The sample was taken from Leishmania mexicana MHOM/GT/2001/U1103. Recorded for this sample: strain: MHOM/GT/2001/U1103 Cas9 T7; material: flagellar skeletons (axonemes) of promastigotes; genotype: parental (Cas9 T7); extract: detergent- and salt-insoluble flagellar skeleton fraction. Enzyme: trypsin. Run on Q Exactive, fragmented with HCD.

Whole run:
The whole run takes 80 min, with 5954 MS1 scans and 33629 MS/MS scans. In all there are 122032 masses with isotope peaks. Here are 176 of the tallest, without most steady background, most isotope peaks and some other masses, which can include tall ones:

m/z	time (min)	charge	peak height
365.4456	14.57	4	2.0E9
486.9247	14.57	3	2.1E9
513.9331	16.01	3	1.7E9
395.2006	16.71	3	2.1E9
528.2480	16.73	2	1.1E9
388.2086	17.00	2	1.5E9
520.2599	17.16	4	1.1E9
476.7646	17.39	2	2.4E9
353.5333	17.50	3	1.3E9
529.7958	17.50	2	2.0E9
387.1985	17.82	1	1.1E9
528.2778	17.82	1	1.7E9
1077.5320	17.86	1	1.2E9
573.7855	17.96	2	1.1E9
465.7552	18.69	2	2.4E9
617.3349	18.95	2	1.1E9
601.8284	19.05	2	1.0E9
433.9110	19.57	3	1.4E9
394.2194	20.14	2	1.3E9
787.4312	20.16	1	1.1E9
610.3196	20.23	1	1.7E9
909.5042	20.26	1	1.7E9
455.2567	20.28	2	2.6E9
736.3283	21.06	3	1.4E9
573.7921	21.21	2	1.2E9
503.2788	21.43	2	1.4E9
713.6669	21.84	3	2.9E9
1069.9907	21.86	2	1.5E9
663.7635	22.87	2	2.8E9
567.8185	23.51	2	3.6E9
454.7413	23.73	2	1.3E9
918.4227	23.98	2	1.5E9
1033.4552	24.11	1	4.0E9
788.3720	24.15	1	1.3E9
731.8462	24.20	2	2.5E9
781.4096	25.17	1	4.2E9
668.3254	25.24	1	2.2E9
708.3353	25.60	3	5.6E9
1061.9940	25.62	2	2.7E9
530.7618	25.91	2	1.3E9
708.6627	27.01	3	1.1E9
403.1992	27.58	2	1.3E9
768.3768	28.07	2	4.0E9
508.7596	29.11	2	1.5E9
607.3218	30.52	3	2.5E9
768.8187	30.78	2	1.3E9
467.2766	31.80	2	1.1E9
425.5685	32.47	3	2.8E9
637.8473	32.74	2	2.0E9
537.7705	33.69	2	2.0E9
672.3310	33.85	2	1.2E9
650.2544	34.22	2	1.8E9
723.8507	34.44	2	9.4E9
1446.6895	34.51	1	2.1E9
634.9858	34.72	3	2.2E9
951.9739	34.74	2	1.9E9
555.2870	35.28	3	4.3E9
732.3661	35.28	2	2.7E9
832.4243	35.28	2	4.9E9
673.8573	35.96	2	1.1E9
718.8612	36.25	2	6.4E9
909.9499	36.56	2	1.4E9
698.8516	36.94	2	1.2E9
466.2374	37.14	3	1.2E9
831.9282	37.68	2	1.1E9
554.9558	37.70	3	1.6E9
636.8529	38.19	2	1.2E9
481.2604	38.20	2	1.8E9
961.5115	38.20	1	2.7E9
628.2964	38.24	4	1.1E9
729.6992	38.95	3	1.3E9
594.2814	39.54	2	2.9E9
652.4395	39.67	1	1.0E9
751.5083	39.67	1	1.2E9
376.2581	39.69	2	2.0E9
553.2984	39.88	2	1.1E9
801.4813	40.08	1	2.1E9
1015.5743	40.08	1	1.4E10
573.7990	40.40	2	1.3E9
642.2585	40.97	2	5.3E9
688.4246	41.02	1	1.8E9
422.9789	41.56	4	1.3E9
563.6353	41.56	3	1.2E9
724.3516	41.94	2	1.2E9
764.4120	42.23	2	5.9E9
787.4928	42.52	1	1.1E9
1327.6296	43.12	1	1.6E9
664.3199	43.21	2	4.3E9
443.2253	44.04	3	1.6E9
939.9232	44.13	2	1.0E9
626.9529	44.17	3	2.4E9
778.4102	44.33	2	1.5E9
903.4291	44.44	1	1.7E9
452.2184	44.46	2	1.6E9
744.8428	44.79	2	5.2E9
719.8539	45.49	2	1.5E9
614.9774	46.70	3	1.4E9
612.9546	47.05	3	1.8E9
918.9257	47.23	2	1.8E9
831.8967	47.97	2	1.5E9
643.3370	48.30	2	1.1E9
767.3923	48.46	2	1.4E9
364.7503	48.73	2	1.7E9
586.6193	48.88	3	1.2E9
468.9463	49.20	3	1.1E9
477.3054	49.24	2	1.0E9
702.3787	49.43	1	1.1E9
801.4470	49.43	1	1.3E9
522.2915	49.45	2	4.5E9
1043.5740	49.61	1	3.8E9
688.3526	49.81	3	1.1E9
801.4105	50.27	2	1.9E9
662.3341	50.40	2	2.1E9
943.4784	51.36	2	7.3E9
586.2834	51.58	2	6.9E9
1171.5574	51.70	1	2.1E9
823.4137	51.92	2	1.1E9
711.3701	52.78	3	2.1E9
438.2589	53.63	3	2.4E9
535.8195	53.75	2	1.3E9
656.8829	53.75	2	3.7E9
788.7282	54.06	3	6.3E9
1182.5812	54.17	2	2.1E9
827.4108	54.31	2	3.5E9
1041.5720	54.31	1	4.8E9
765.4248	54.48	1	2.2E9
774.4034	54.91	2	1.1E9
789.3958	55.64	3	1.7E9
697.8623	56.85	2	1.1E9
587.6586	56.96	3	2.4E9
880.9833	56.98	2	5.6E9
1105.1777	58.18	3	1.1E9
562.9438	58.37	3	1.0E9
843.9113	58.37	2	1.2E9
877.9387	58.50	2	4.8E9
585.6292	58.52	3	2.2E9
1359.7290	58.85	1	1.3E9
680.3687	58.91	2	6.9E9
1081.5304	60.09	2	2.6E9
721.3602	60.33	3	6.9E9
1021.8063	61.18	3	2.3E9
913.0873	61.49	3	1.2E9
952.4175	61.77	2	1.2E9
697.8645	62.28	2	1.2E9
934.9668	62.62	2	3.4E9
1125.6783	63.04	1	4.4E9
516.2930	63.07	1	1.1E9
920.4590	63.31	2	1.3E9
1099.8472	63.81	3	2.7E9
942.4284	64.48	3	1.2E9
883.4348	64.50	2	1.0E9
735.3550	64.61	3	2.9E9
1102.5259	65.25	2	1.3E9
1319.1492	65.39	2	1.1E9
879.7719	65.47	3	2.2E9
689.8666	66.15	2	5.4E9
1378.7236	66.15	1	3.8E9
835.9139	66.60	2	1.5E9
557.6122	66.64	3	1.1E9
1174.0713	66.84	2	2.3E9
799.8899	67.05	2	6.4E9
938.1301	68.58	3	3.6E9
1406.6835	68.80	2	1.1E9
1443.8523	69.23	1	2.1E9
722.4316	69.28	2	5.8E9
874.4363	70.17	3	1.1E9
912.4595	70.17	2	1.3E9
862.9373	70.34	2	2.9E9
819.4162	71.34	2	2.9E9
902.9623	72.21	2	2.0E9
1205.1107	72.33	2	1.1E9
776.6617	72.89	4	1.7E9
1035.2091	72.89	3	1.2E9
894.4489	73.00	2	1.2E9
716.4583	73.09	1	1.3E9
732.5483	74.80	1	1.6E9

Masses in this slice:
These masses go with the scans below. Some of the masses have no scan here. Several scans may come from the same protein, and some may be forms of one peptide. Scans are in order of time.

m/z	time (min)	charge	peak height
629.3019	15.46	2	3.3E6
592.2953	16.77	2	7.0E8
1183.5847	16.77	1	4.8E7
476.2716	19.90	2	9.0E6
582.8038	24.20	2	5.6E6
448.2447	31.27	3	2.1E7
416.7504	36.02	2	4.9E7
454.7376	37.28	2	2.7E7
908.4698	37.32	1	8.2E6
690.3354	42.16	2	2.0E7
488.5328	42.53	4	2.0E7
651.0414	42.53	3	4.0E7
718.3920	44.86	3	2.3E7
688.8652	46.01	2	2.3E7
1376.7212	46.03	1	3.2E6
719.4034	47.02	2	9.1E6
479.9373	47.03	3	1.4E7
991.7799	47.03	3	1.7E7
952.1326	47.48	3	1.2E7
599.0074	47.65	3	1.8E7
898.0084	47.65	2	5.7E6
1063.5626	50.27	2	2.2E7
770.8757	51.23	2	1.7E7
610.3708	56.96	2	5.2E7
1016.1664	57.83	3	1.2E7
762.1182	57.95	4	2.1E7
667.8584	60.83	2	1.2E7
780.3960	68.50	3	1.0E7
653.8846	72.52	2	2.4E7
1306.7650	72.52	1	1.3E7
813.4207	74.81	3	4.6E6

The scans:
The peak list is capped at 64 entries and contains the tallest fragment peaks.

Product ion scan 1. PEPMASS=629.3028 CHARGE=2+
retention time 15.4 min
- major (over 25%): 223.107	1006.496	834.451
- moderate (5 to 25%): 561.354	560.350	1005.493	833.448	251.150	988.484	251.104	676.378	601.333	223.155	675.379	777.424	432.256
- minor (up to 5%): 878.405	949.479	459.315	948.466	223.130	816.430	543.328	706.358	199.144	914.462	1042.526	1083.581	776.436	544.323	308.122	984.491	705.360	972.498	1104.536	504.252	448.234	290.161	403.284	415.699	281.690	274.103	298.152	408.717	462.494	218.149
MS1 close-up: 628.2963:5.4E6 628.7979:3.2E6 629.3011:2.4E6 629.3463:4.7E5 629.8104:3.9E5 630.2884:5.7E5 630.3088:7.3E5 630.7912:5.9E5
First choice: unassigned

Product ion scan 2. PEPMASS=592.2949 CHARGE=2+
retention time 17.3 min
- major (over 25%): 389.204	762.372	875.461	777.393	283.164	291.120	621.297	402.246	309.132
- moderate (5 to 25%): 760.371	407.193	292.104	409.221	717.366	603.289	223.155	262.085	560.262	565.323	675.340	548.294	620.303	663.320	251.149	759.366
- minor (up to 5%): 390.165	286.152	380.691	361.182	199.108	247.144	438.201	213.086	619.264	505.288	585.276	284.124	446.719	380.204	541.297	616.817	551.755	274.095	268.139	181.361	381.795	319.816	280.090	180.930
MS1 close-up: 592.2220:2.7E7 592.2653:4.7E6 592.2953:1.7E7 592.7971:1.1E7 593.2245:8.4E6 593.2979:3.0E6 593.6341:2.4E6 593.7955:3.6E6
First choice: GNHLSASDVQR, 85%
Source protein: Uncharacterized protein (LMXM_26_0500, E9AY32)
Fragment matches: [(286.152, "y2-NH3"), (291.120, "b3-H2O"), (292.104, "b3-NH3"), (309.132, "b3"), (402.246, "y3"), (409.221, "internal HLSA"), (675.340, "y6"), (762.372, "y7"), (875.461, "y8")]

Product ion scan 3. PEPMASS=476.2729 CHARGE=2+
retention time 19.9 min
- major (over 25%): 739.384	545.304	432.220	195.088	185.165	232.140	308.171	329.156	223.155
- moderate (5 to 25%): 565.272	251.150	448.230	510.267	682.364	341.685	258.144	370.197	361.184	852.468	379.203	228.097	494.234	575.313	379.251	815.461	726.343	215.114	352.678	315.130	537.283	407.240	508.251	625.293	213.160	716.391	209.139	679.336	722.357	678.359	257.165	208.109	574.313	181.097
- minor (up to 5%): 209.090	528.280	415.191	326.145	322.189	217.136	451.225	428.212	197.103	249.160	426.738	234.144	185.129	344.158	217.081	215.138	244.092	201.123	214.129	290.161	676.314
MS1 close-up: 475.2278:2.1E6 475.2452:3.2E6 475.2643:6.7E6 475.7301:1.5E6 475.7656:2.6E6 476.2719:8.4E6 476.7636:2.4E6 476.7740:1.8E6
First choice: VIGHLAEGR, 99%
Source protein: very-long-chain (3R)-3-hydroxyacyl-CoA dehydratase (LMXM_05_0280, E9AKD3)
Fragment matches: [(185.129, "internal LA"), (185.165, "a2"), (195.088, "internal GH"), (213.160, "b2"), (214.129, "y2-H2O"), (215.114, "y2-NH3"), (232.140, "y2"), (308.171, "internal IGH"), (322.189, "internal HLA"), (341.685, "y6²⁺"), (344.158, "y3-NH3"), (361.184, "y3"), (370.197, "y7²⁺"), (407.240, "b4"), (415.191, "y4-NH3"), (426.738, "y8²⁺"), (432.220, "y4"), (528.280, "y5-NH3"), (545.304, "y5"), (682.364, "y6"), (722.357, "y7-NH3"), (739.384, "y7"), (852.468, "y8")]
Probably mixed in: HIQDAIQK [z=2] - b2 251.150, b4 494.234, b5 565.272, b6 678.359, y7 815.461

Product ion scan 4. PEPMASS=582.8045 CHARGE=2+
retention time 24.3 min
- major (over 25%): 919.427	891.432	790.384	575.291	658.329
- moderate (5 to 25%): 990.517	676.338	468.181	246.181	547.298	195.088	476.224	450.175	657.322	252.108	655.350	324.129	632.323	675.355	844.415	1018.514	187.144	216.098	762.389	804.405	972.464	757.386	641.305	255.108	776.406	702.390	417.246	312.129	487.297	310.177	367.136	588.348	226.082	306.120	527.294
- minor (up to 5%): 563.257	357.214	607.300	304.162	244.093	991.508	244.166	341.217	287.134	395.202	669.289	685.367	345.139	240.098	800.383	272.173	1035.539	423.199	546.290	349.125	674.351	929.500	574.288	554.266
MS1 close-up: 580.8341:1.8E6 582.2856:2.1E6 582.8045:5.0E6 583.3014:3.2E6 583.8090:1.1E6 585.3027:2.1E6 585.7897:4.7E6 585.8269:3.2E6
First choice: DRGFVTNEVK, 99%
Source protein: non-specific serine/threonine protein kinase (LMXM_30_2960, E9B296)
Fragment matches: [(216.098, "internal TN"), (226.082, "internal NE-H2O"), (244.093, "internal NE"), (246.181, "y2"), (255.108, "b2-NH3"), (312.129, "b3-NH3"), (345.139, "internal TNE"), (357.214, "y3-H2O"), (476.224, "b4"), (547.298, "a5"), (574.288, "precursor-NH3²⁺"), (575.291, "b5"), (658.329, "b6-H2O"), (676.338, "b6"), (762.389, "a7"), (790.384, "b7"), (891.432, "a8"), (919.427, "b8")]

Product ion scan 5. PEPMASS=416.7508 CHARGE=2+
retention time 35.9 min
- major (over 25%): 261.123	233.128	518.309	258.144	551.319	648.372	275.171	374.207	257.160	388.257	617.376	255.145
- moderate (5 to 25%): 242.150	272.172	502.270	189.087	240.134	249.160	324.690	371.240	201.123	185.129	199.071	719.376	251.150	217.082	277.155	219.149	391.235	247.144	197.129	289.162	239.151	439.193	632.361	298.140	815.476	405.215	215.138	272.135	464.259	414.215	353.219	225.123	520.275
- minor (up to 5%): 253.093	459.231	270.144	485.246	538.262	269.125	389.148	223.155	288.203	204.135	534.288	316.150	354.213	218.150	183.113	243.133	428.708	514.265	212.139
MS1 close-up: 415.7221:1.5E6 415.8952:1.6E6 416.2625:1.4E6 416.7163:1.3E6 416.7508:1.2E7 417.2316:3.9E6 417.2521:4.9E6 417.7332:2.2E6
First choice: ALPYIQK, 90%
Source protein: very-long-chain (3R)-3-hydroxyacyl-CoA dehydratase (LMXM_05_0280, E9AKD3)
Fragment matches: [(185.129, "b2"), (257.160, "y2-H2O"), (258.144, "y2-NH3"), (275.171, "y2"), (324.690, "y5²⁺"), (374.207, "internal LPY"), (388.257, "y3"), (405.215, "internal YIQ"), (502.270, "internal PYIQ"), (534.288, "y4-NH3"), (551.319, "y4"), (648.372, "y5")]

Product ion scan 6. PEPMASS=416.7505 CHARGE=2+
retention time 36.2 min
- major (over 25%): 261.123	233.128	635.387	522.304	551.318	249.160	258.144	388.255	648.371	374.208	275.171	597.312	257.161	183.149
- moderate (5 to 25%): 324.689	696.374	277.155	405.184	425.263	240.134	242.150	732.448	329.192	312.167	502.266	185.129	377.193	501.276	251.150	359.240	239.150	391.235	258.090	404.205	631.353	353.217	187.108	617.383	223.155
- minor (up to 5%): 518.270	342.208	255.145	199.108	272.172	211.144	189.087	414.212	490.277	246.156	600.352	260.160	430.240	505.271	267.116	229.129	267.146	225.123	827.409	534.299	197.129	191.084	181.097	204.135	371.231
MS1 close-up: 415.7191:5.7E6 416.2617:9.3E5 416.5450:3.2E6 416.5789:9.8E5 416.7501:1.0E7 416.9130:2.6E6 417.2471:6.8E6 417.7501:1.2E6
The same precursor as scan 5 and at about the same time. Recurring here: that scan's b2, y2, y3, y4, y5 and y5²⁺.
First choice: ALPYIQK, 98%
Source protein: very-long-chain (3R)-3-hydroxyacyl-CoA dehydratase (LMXM_05_0280, E9AKD3)
Fragment matches: [(185.129, "b2"), (257.161, "y2-H2O"), (258.144, "y2-NH3"), (275.171, "y2"), (324.689, "y5²⁺"), (371.231, "y3-NH3"), (374.208, "internal LPY"), (388.255, "y3"), (502.266, "internal PYIQ"), (551.318, "y4"), (648.371, "y5")]

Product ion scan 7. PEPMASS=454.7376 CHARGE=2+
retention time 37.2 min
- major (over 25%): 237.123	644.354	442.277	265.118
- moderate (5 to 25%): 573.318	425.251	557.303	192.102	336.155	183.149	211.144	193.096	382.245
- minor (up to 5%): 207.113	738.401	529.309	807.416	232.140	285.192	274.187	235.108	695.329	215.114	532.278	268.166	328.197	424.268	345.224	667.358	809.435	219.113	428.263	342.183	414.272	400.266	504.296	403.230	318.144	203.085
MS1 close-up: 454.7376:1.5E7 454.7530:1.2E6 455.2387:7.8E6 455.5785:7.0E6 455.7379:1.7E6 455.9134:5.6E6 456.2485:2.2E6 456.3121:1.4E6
First choice: TYAMPLGR, 99%
Source protein: Cytochrome b5 domain-containing protein 1 (LMXM_21_1440, E9AVC8)
Fragment matches: [(183.149, "internal PL-CO"), (203.085, "internal AM"), (207.113, "internal YA-CO"), (211.144, "internal PL"), (215.114, "y2-NH3"), (232.140, "y2"), (235.108, "internal YA"), (237.123, "a2"), (265.118, "b2"), (268.166, "internal PLG"), (318.144, "b3-H2O"), (328.197, "y3-NH3"), (336.155, "b3"), (342.183, "internal MPL"), (345.224, "y3"), (424.268, "y4-H2O"), (425.251, "y4-NH3"), (442.277, "y4"), (573.318, "y5"), (644.354, "y6"), (807.416, "y7")]

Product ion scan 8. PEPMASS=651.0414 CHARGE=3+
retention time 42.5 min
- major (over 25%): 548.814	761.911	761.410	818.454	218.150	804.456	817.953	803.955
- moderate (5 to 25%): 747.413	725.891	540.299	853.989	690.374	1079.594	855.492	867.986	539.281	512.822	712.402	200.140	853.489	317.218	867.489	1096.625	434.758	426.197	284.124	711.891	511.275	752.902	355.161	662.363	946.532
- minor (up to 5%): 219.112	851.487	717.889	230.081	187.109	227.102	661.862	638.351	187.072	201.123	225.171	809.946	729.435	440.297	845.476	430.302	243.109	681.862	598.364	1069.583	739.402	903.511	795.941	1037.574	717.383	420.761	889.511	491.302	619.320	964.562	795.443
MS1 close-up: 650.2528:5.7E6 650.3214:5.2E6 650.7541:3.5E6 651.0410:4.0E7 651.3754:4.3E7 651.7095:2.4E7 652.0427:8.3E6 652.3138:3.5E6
First choice: RLGLASNRLDPEGAALVAK, 99%
Source protein: Uncharacterized protein (LMXM_26_0500, E9AY32)
Fragment matches: [(187.072, "internal EG"), (200.140, "y2-H2O"), (201.123, "y2-NH3"), (218.150, "y2"), (227.102, "internal PE"), (284.124, "internal PEG"), (317.218, "y3"), (355.161, "internal PEGA"), (426.197, "internal PEGAA"), (430.302, "y4"), (434.758, "b8²⁺"), (440.297, "b4"), (491.302, "b9²⁺"), (539.281, "internal PEGAAL"), (540.299, "b10-NH3²⁺"), (548.814, "b10²⁺"), (598.364, "b6"), (661.862, "b12²⁺"), (662.363, "b12²⁺ 13C"), (681.862, "b13-NH3²⁺"), (690.374, "b13²⁺"), (711.891, "y14-H2O²⁺"), (717.383, "b14-NH3²⁺"), (717.889, "b14-NH3²⁺ 13C"), (725.891, "b14²⁺"), (747.413, "y15-H2O²⁺"), (752.902, "b15-NH3²⁺"), (761.410, "b15²⁺"), (761.911, "b15²⁺ 13C"), (803.955, "y16-H2O²⁺"), (804.456, "y16-H2O²⁺ 13C"), (817.953, "b16²⁺"), (818.454, "b16²⁺ 13C"), (851.487, "b8-NH3"), (855.492, "y9"), (867.489, "b17²⁺"), (867.986, "b17²⁺ 13C"), (964.562, "b9-NH3"), (1079.594, "b10-NH3"), (1096.625, "b10")]

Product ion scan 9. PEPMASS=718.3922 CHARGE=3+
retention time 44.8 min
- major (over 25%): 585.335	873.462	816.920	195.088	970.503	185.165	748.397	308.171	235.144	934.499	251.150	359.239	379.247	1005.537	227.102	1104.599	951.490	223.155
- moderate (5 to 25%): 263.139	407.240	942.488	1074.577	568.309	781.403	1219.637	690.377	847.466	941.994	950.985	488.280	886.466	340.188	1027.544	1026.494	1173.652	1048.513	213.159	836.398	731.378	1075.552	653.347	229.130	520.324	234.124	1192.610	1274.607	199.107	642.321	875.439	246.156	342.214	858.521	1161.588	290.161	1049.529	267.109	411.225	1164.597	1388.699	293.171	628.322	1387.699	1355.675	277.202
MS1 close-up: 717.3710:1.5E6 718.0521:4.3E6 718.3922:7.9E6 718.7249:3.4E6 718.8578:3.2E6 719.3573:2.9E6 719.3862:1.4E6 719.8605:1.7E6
First choice: VIGHLAEGRDVASVYPEIAR selected as M+1, 99%
Source protein: very-long-chain (3R)-3-hydroxyacyl-CoA dehydratase (LMXM_05_0280, E9AKD3)
Fragment matches: [(185.165, "a2"), (195.088, "internal GH"), (199.107, "internal PE-CO"), (213.159, "b2"), (223.155, "internal HL-CO"), (227.102, "internal PE"), (229.130, "y2-NH3"), (235.144, "internal VY-CO"), (246.156, "y2"), (251.150, "internal HL"), (263.139, "internal VY"), (293.171, "y5²⁺"), (308.171, "internal IGH"), (340.188, "internal PEI"), (342.214, "y3-NH3"), (359.239, "y3"), (379.247, "a4"), (407.240, "b4"), (411.225, "internal PEIA"), (488.280, "y4"), (520.324, "b5"), (568.309, "y5-NH3"), (585.335, "y5"), (653.347, "b13²⁺"), (731.378, "y6-NH3"), (748.397, "y6"), (781.403, "y14²⁺"), (816.920, "y15²⁺"), (847.466, "y7"), (873.462, "y16²⁺"), (934.499, "y8"), (941.994, "y17²⁺"), (942.488, "y17²⁺ 13C"), (970.503, "y18²⁺"), (1005.537, "y9"), (1104.599, "y10"), (1219.637, "y11")]

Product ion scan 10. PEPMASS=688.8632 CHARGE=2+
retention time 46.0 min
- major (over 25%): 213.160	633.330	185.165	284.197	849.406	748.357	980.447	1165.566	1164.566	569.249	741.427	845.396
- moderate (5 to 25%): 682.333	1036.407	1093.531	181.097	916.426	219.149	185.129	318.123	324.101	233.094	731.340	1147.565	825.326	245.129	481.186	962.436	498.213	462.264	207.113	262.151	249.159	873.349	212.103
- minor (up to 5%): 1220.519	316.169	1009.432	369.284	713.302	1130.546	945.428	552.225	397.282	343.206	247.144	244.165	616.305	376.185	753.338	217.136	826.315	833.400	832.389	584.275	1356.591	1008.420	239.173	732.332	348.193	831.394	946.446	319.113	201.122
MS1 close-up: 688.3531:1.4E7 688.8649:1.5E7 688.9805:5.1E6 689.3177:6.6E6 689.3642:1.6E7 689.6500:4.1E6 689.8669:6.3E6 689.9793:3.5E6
First choice: LVALMTN[+0.9840]GNSISR, 99%
Source protein: Uncharacterized protein (LMXM_26_0500, E9AY32)
Fragment matches: [(185.129, "internal AL"), (185.165, "a2"), (201.122, "internal SI"), (213.160, "b2"), (233.094, "internal MT"), (262.151, "y2"), (284.197, "b3"), (316.169, "internal ALM"), (369.284, "a4"), (397.282, "b4"), (462.264, "y4"), (616.305, "y6-NH3"), (633.330, "y6"), (748.357, "y7"), (831.394, "y8-H2O"), (849.406, "y8"), (962.436, "y9-H2O"), (980.447, "y9"), (1093.531, "y10"), (1164.566, "y11"), (1165.566, "y11 13C")]

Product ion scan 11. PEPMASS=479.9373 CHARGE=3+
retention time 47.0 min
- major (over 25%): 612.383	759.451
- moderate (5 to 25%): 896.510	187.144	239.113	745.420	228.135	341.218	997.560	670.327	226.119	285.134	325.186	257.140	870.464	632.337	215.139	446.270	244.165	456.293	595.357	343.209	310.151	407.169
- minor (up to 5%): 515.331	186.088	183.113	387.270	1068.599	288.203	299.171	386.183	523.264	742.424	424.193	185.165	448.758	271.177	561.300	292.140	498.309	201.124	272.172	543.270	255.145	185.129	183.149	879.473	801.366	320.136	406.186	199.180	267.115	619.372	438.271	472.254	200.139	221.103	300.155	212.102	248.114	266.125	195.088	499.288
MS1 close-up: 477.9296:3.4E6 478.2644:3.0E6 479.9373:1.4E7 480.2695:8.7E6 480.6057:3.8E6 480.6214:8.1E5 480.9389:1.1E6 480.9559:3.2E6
First choice: AALNATHFPQVLR, 99%
Source protein: Uncharacterized protein (LMXM_24_0410, E9AWN1)
Fragment matches: [(185.129, "internal AL"), (186.088, "internal NA"), (200.139, "internal LN-CO"), (221.103, "internal TH-H2O"), (226.119, "internal PQ"), (228.135, "internal LN"), (239.113, "internal TH"), (257.140, "internal HF-CO"), (271.177, "y2-NH3"), (285.134, "internal HF"), (288.203, "y2"), (292.140, "internal ATH-H2O"), (299.171, "internal ALN"), (310.151, "internal ATH"), (325.186, "internal PQV"), (341.218, "internal QVL"), (386.183, "internal THF"), (387.270, "y3"), (424.193, "internal NATH"), (438.271, "internal PQVL"), (448.758, "y7²⁺"), (472.254, "internal FPQV"), (498.309, "y4-NH3"), (499.288, "y8²⁺"), (515.331, "y4"), (595.357, "y5-NH3"), (612.383, "y5"), (632.337, "b12²⁺"), (742.424, "y6-NH3"), (759.451, "y6"), (879.473, "y7-NH3"), (896.510, "y7"), (997.560, "y8"), (1068.599, "y9")]

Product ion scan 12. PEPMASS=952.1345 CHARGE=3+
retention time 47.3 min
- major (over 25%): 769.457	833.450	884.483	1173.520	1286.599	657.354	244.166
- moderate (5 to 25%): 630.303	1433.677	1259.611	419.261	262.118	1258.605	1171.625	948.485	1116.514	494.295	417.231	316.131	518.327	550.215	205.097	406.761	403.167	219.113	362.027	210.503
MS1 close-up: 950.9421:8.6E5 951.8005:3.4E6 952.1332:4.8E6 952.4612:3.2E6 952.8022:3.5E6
First choice: no confident match

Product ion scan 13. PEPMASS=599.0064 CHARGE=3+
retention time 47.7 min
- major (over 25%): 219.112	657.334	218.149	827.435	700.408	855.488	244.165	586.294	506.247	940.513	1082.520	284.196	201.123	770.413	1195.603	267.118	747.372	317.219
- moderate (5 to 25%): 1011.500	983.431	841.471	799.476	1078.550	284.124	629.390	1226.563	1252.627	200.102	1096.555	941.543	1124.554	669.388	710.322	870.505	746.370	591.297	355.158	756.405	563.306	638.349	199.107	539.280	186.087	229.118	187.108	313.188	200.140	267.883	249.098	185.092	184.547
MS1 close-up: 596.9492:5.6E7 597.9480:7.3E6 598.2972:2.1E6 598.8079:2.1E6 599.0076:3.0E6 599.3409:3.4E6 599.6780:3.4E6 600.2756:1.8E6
Relative to scan 8, the neutral mass is about 156.10 Da lighter. The peaks in common include scan 8's y2, y3 and y9. Moved by the same mass: that scan's b4 to 284.196 (b3 here), b10 to 940.513 (b9 here).
First choice: LGLASNRLDPEGAALVAK, 90%
Source protein: Uncharacterized protein (LMXM_26_0500, E9AY32)
Fragment matches: [(200.102, "internal GAA"), (200.140, "y2-H2O"), (201.123, "y2-NH3"), (218.149, "y2"), (284.124, "internal PEG"), (284.196, "b3"), (313.188, "internal GAAL"), (317.219, "y3"), (355.158, "internal PEGA"), (539.280, "b6-NH3"), (629.390, "y7"), (756.405, "y15²⁺"), (841.471, "y17²⁺"), (855.488, "y9"), (940.513, "b9")]

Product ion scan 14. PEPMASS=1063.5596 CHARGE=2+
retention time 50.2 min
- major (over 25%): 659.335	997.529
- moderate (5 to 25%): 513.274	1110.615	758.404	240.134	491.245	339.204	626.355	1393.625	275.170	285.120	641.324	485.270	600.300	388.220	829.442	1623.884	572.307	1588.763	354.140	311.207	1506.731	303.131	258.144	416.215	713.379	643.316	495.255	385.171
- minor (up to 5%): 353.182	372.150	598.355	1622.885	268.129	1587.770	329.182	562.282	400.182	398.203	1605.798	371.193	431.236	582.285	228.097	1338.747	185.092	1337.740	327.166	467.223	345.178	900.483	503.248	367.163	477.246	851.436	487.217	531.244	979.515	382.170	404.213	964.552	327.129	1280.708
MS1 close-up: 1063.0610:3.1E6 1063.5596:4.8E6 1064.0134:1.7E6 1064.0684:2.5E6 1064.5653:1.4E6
First choice: ASSGISPSTGGIIPAAVPASEGAK selected as M+1, 99%
Source protein: Uncharacterized protein (LMXM_26_0500, E9AY32)
Fragment matches: [(185.092, "internal SP"), (228.097, "b3-H2O"), (240.134, "internal PAA"), (258.144, "y3-NH3"), (275.170, "y3"), (285.120, "b4-H2O"), (303.131, "b4"), (329.182, "internal TGGI"), (339.204, "internal PAAV"), (345.178, "internal SSGI"), (385.171, "internal PASE"), (388.220, "a5"), (398.203, "b5-H2O"), (400.182, "internal PSTGG"), (404.213, "y4"), (416.215, "b5"), (491.245, "y5"), (503.248, "b6"), (562.282, "y6"), (572.307, "a7"), (582.285, "b7-H2O"), (600.300, "b7"), (641.324, "y7-H2O"), (659.335, "y7"), (758.404, "y8"), (829.442, "y9"), (900.483, "y10"), (979.515, "y11-H2O"), (997.529, "y11"), (1110.615, "y12"), (1280.708, "y14"), (1337.740, "y15"), (1338.747, "y15 13C"), (1622.885, "y18"), (1623.884, "y18 13C")]

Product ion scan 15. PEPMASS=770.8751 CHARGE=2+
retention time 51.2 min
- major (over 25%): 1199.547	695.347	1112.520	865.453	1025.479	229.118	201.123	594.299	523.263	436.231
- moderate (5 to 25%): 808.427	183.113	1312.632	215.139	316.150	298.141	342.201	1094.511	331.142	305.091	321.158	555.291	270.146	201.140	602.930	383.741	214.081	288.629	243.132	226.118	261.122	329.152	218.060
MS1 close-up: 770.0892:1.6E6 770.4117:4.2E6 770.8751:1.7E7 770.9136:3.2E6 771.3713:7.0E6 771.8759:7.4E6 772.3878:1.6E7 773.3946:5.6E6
First choice: LDLSSC[+57.0215]GLTASGGFR, 99%
Source protein: Uncharacterized protein (LMXM_26_0500, E9AY32)
Fragment matches: [(201.123, "a2"), (215.139, "internal LT"), (218.060, "internal C[+57.0215]G"), (229.118, "b2"), (298.141, "internal DLS-H2O"), (305.091, "internal SC[+57.0215]G"), (316.150, "internal DLS"), (331.142, "internal C[+57.0215]GL"), (342.201, "b3"), (436.231, "y4"), (523.263, "y5"), (594.299, "y6"), (695.347, "y7"), (808.427, "y8"), (865.453, "y9"), (1025.479, "y10"), (1094.511, "y11-H2O"), (1112.520, "y11"), (1199.547, "y12"), (1312.632, "y13")]

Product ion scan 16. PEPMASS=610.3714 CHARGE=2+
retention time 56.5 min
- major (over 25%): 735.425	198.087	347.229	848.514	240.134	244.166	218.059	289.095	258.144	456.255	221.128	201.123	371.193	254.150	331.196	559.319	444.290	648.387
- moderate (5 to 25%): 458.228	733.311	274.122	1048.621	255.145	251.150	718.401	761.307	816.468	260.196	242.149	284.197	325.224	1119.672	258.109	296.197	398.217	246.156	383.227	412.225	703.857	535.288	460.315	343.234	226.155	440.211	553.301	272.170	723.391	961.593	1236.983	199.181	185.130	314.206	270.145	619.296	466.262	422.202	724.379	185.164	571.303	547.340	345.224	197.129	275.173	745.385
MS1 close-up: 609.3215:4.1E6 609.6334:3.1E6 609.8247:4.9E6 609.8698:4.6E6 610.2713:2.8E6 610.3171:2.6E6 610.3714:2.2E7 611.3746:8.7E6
First choice: VASLLSTSISLK selected as M+1, 99%
Source protein: Uncharacterized protein (LMXM_26_0500, E9AY32)
Fragment matches: [(240.134, "b3-H2O"), (258.144, "b3"), (260.196, "y2"), (296.197, "internal SLL-H2O"), (314.206, "internal SLL"), (347.229, "y3"), (460.315, "y4"), (547.340, "y5"), (648.387, "y6"), (718.401, "y7-NH3"), (735.425, "y7"), (848.514, "y8"), (961.593, "y9"), (1048.621, "y10"), (1119.672, "y11")]

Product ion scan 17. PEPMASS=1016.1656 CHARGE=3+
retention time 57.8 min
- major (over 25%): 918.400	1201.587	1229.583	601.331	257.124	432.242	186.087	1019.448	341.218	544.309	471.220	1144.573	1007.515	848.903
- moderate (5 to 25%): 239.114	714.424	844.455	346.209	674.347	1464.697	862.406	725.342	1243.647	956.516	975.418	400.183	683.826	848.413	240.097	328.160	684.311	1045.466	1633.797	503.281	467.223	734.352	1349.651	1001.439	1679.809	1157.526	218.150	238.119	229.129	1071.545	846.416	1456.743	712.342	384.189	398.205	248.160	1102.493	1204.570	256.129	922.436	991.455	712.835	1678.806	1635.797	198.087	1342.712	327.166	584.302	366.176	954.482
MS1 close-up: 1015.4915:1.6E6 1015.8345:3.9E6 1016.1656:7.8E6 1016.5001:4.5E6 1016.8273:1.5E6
First choice: ALMDRESDTPIHTIDFMDNQLGPTGAAK selected as M+2, 90%
Source protein: Uncharacterized protein (LMXM_26_0500, E9AY32)
Fragment matches: [(218.150, "y2"), (238.119, "internal GPT-H2O"), (256.129, "internal GPT"), (327.166, "internal PTGA"), (346.209, "y4"), (398.205, "internal PTGAA"), (467.223, "internal HTID"), (471.220, "internal DNQL"), (544.309, "y6"), (584.302, "y7-NH3"), (601.331, "y7"), (683.826, "b12²⁺"), (725.342, "b13-H2O²⁺"), (734.352, "b13²⁺"), (848.413, "b15²⁺"), (918.400, "b8"), (956.516, "y10"), (991.455, "a9"), (1001.439, "b9-H2O"), (1019.448, "b9"), (1071.545, "y11"), (1201.587, "a11"), (1229.583, "b11"), (1349.651, "y13"), (1678.806, "y16"), (1679.809, "y16 13C")]

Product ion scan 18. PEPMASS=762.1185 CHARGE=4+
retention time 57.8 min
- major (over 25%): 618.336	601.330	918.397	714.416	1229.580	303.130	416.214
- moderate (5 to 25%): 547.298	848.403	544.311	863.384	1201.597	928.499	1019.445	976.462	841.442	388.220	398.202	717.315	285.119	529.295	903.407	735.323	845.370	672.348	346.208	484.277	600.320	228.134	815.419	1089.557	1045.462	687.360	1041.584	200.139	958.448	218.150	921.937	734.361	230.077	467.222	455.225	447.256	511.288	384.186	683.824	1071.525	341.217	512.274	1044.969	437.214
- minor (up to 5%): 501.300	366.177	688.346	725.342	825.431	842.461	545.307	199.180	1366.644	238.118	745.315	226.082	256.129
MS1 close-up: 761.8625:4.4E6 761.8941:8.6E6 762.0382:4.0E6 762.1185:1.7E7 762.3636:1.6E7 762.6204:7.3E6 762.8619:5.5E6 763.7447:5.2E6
First choice: ALMDRESDTPIHTIDFMDNQLGPTGAAK selected as M+1, 98%
Source protein: Uncharacterized protein (LMXM_26_0500, E9AY32)
Fragment matches: [(200.139, "y2-H2O"), (218.150, "y2"), (238.118, "internal GPT-H2O"), (256.129, "internal GPT"), (346.208, "y4"), (398.202, "internal PTGAA"), (447.256, "y5"), (467.222, "internal HTID"), (544.311, "y6"), (601.330, "y7"), (683.824, "b12²⁺"), (714.416, "y8"), (725.342, "b13-H2O²⁺"), (848.403, "b15²⁺"), (918.397, "b8"), (921.937, "b16²⁺"), (1019.445, "b9"), (1044.969, "b18²⁺"), (1045.462, "b18²⁺ 13C"), (1229.580, "b11"), (1366.644, "b12")]

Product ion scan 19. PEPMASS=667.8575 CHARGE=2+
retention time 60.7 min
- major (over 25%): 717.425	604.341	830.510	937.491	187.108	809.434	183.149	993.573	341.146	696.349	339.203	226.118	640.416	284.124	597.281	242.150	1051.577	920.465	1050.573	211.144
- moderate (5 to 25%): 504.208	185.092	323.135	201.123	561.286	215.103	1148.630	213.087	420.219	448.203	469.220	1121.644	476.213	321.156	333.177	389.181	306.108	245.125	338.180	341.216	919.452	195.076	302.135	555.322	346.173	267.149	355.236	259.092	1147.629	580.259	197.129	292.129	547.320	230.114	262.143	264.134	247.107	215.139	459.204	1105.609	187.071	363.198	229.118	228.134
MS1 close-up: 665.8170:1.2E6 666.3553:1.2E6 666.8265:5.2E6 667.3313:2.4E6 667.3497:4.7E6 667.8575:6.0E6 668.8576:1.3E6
First choice: DPQYIIGALTSR selected as M+1, 99%
Source protein: Cytochrome b5 domain-containing protein 1 (LMXM_21_1440, E9AVC8)
Fragment matches: [(185.092, "a2"), (195.076, "b2-H2O"), (213.087, "b2"), (242.150, "internal IGA"), (245.125, "y2-NH3"), (323.135, "b3-H2O"), (341.146, "b3"), (346.173, "y3-NH3"), (355.236, "internal IIGA"), (363.198, "y3"), (389.181, "internal PQY"), (476.213, "a4"), (504.208, "b4"), (547.320, "y5"), (604.341, "y6"), (717.425, "y7"), (830.510, "y8"), (993.573, "y9")]

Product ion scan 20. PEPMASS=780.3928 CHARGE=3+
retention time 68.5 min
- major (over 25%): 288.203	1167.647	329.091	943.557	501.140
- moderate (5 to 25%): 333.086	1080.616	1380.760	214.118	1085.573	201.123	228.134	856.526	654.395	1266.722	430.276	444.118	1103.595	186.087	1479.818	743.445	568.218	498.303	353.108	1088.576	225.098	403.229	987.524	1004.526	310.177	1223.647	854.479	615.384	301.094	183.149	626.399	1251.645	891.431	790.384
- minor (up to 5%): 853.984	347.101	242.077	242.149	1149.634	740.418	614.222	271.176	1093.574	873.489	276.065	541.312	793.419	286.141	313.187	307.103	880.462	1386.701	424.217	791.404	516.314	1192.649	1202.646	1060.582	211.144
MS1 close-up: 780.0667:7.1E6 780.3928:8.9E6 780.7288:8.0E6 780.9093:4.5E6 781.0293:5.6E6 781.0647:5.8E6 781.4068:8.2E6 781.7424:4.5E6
First choice: EGC[+57.0215]DGLAGVVNVSHSLQVLDIR selected as M+1, 90%
Source protein: Uncharacterized protein (LMXM_26_0500, E9AY32)
Fragment matches: [(201.123, "internal SL"), (214.118, "internal VN"), (225.098, "internal SH"), (228.134, "internal QV"), (242.149, "internal LQ"), (271.176, "y2-NH3"), (276.065, "internal C[+57.0215]D"), (286.141, "internal DGL"), (288.203, "y2"), (313.187, "internal VVN"), (329.091, "b3-H2O"), (333.086, "internal GC[+57.0215]D"), (347.101, "b3"), (403.229, "y3"), (444.118, "b4-H2O"), (498.303, "y4-H2O"), (501.140, "b5-H2O"), (516.314, "y4"), (614.222, "b6-H2O"), (615.384, "y5"), (740.418, "y13²⁺"), (743.445, "y6"), (853.984, "y16²⁺"), (854.479, "y16²⁺ 13C"), (856.526, "y7"), (943.557, "y8"), (1080.616, "y9"), (1149.634, "y10-H2O"), (1167.647, "y10"), (1266.722, "y11"), (1380.760, "y12"), (1479.818, "y13")]

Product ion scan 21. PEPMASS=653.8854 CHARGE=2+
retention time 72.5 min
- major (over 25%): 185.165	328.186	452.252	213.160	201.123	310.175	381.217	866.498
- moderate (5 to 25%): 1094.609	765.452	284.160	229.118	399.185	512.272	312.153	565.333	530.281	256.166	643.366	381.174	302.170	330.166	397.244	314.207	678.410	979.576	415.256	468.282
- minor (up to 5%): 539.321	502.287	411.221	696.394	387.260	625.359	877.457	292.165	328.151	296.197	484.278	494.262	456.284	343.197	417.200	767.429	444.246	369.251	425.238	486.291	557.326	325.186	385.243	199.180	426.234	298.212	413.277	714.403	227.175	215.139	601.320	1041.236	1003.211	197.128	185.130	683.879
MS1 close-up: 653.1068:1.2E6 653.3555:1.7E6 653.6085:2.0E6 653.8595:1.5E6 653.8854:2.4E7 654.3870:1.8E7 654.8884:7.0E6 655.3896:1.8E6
First choice: VLDLTSLIAAYK, 99%
Source protein: Cytochrome b5 domain-containing protein 1 (LMXM_21_1440, E9AVC8)
Fragment matches: [(185.130, "internal IA"), (185.165, "a2"), (197.128, "internal LT-H2O"), (199.180, "internal LI-CO"), (201.123, "internal SL"), (213.160, "b2"), (215.139, "internal LT"), (227.175, "internal LI"), (229.118, "internal LD"), (256.166, "internal IAA"), (284.160, "internal LTS-H2O"), (292.165, "y2-H2O"), (296.197, "internal SLI-H2O"), (298.212, "internal LIA"), (302.170, "internal LTS"), (310.175, "y2"), (312.153, "internal DLT-H2O"), (314.207, "internal SLI"), (328.186, "b3"), (330.166, "internal DLT"), (369.251, "internal LIAA"), (381.217, "y3"), (385.243, "internal SLIA"), (415.256, "internal LTSL"), (417.200, "internal DLTS"), (425.238, "y8-NH3²⁺"), (452.252, "y4"), (565.333, "y5"), (678.410, "y6"), (765.452, "y7"), (866.498, "y8"), (979.576, "y9"), (1094.609, "y10")]

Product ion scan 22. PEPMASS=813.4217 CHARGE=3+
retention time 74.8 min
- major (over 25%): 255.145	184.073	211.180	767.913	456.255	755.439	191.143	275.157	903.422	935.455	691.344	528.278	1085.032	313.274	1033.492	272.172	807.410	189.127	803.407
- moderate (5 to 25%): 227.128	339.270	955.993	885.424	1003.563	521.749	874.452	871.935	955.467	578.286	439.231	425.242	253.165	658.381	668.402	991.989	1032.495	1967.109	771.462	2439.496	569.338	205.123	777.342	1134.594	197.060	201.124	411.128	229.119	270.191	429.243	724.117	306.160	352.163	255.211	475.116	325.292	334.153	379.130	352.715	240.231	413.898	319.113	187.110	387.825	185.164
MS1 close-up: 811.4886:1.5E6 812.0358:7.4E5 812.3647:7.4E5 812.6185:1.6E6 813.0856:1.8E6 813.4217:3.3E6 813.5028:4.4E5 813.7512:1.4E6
First choice: unknown

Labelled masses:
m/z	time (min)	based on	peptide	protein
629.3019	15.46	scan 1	unlabelled	-
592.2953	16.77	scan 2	GNHLSASDVQR	Uncharacterized protein (E9AY32)
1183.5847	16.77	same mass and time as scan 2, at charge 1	GNHLSASDVQR	Uncharacterized protein (E9AY32)
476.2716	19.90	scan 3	VIGHLAEGR	very-long-chain (3R)-3-hydroxyacyl-CoA dehydratase (E9AKD3)
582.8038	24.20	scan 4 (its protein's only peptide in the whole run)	DRGFVTNEVK	non-specific serine/threonine protein kinase (E9B296) (rests on one peptide)
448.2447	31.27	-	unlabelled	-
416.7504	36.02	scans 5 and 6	ALPYIQK	very-long-chain (3R)-3-hydroxyacyl-CoA dehydratase (E9AKD3)
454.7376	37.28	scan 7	TYAMPLGR	Cytochrome b5 domain-containing protein 1 (E9AVC8)
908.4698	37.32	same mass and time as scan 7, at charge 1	TYAMPLGR	Cytochrome b5 domain-containing protein 1 (E9AVC8)
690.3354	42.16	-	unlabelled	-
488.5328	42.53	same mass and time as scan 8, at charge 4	RLGLASNRLDPEGAALVAK	Uncharacterized protein (E9AY32)
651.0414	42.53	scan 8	RLGLASNRLDPEGAALVAK	Uncharacterized protein (E9AY32)
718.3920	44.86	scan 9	VIGHLAEGRDVASVYPEIAR selected as M+1	very-long-chain (3R)-3-hydroxyacyl-CoA dehydratase (E9AKD3)
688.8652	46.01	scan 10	LVALMTN[+0.9840]GNSISR	Uncharacterized protein (E9AY32)
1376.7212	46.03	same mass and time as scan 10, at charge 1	LVALMTN[+0.9840]GNSISR	Uncharacterized protein (E9AY32)
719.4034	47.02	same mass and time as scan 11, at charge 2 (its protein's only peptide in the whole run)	AALNATHFPQVLR	Uncharacterized protein (E9AWN1) (rests on one peptide)
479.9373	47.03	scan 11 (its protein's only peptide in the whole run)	AALNATHFPQVLR	Uncharacterized protein (E9AWN1) (rests on one peptide)
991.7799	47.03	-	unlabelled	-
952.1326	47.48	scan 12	unlabelled	-
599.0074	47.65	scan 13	LGLASNRLDPEGAALVAK	Uncharacterized protein (E9AY32)
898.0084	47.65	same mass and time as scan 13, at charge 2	LGLASNRLDPEGAALVAK	Uncharacterized protein (E9AY32)
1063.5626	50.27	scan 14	ASSGISPSTGGIIPAAVPASEGAK selected as M+1	Uncharacterized protein (E9AY32)
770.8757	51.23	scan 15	LDLSSC[+57.0215]GLTASGGFR	Uncharacterized protein (E9AY32)
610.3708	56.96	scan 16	VASLLSTSISLK selected as M+1	Uncharacterized protein (E9AY32)
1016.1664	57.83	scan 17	ALMDRESDTPIHTIDFMDNQLGPTGAAK selected as M+2	Uncharacterized protein (E9AY32)
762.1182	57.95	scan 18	ALMDRESDTPIHTIDFMDNQLGPTGAAK selected as M+1	Uncharacterized protein (E9AY32)
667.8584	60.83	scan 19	DPQYIIGALTSR selected as M+1	Cytochrome b5 domain-containing protein 1 (E9AVC8)
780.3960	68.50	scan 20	EGC[+57.0215]DGLAGVVNVSHSLQVLDIR selected as M+1	Uncharacterized protein (E9AY32)
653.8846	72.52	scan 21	VLDLTSLIAAYK	Cytochrome b5 domain-containing protein 1 (E9AVC8)
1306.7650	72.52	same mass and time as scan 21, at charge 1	VLDLTSLIAAYK	Cytochrome b5 domain-containing protein 1 (E9AVC8)
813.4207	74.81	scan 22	unlabelled	-

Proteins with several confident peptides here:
- Scans 2, 8, 10, 13, 14, 15, 16, 17, 18 and 20: 9 peptides of Uncharacterized protein (LMXM_26_0500, E9AY32). These scans cover residues 8-31, 68-95, 118-150, 163-181, 336-362 and 417-429 of its 473 residues.
- Scans 3, 5, 6 and 9: 3 peptides of very-long-chain (3R)-3-hydroxyacyl-CoA dehydratase (LMXM_05_0280, E9AKD3). These scans cover residues 26-45 and 157-163 of its 224 residues.
- Scans 7, 19 and 21: 3 peptides of Cytochrome b5 domain-containing protein 1 (LMXM_21_1440, E9AVC8). These scans cover residues 27-38, 81-88 and 112-123 of its 221 residues.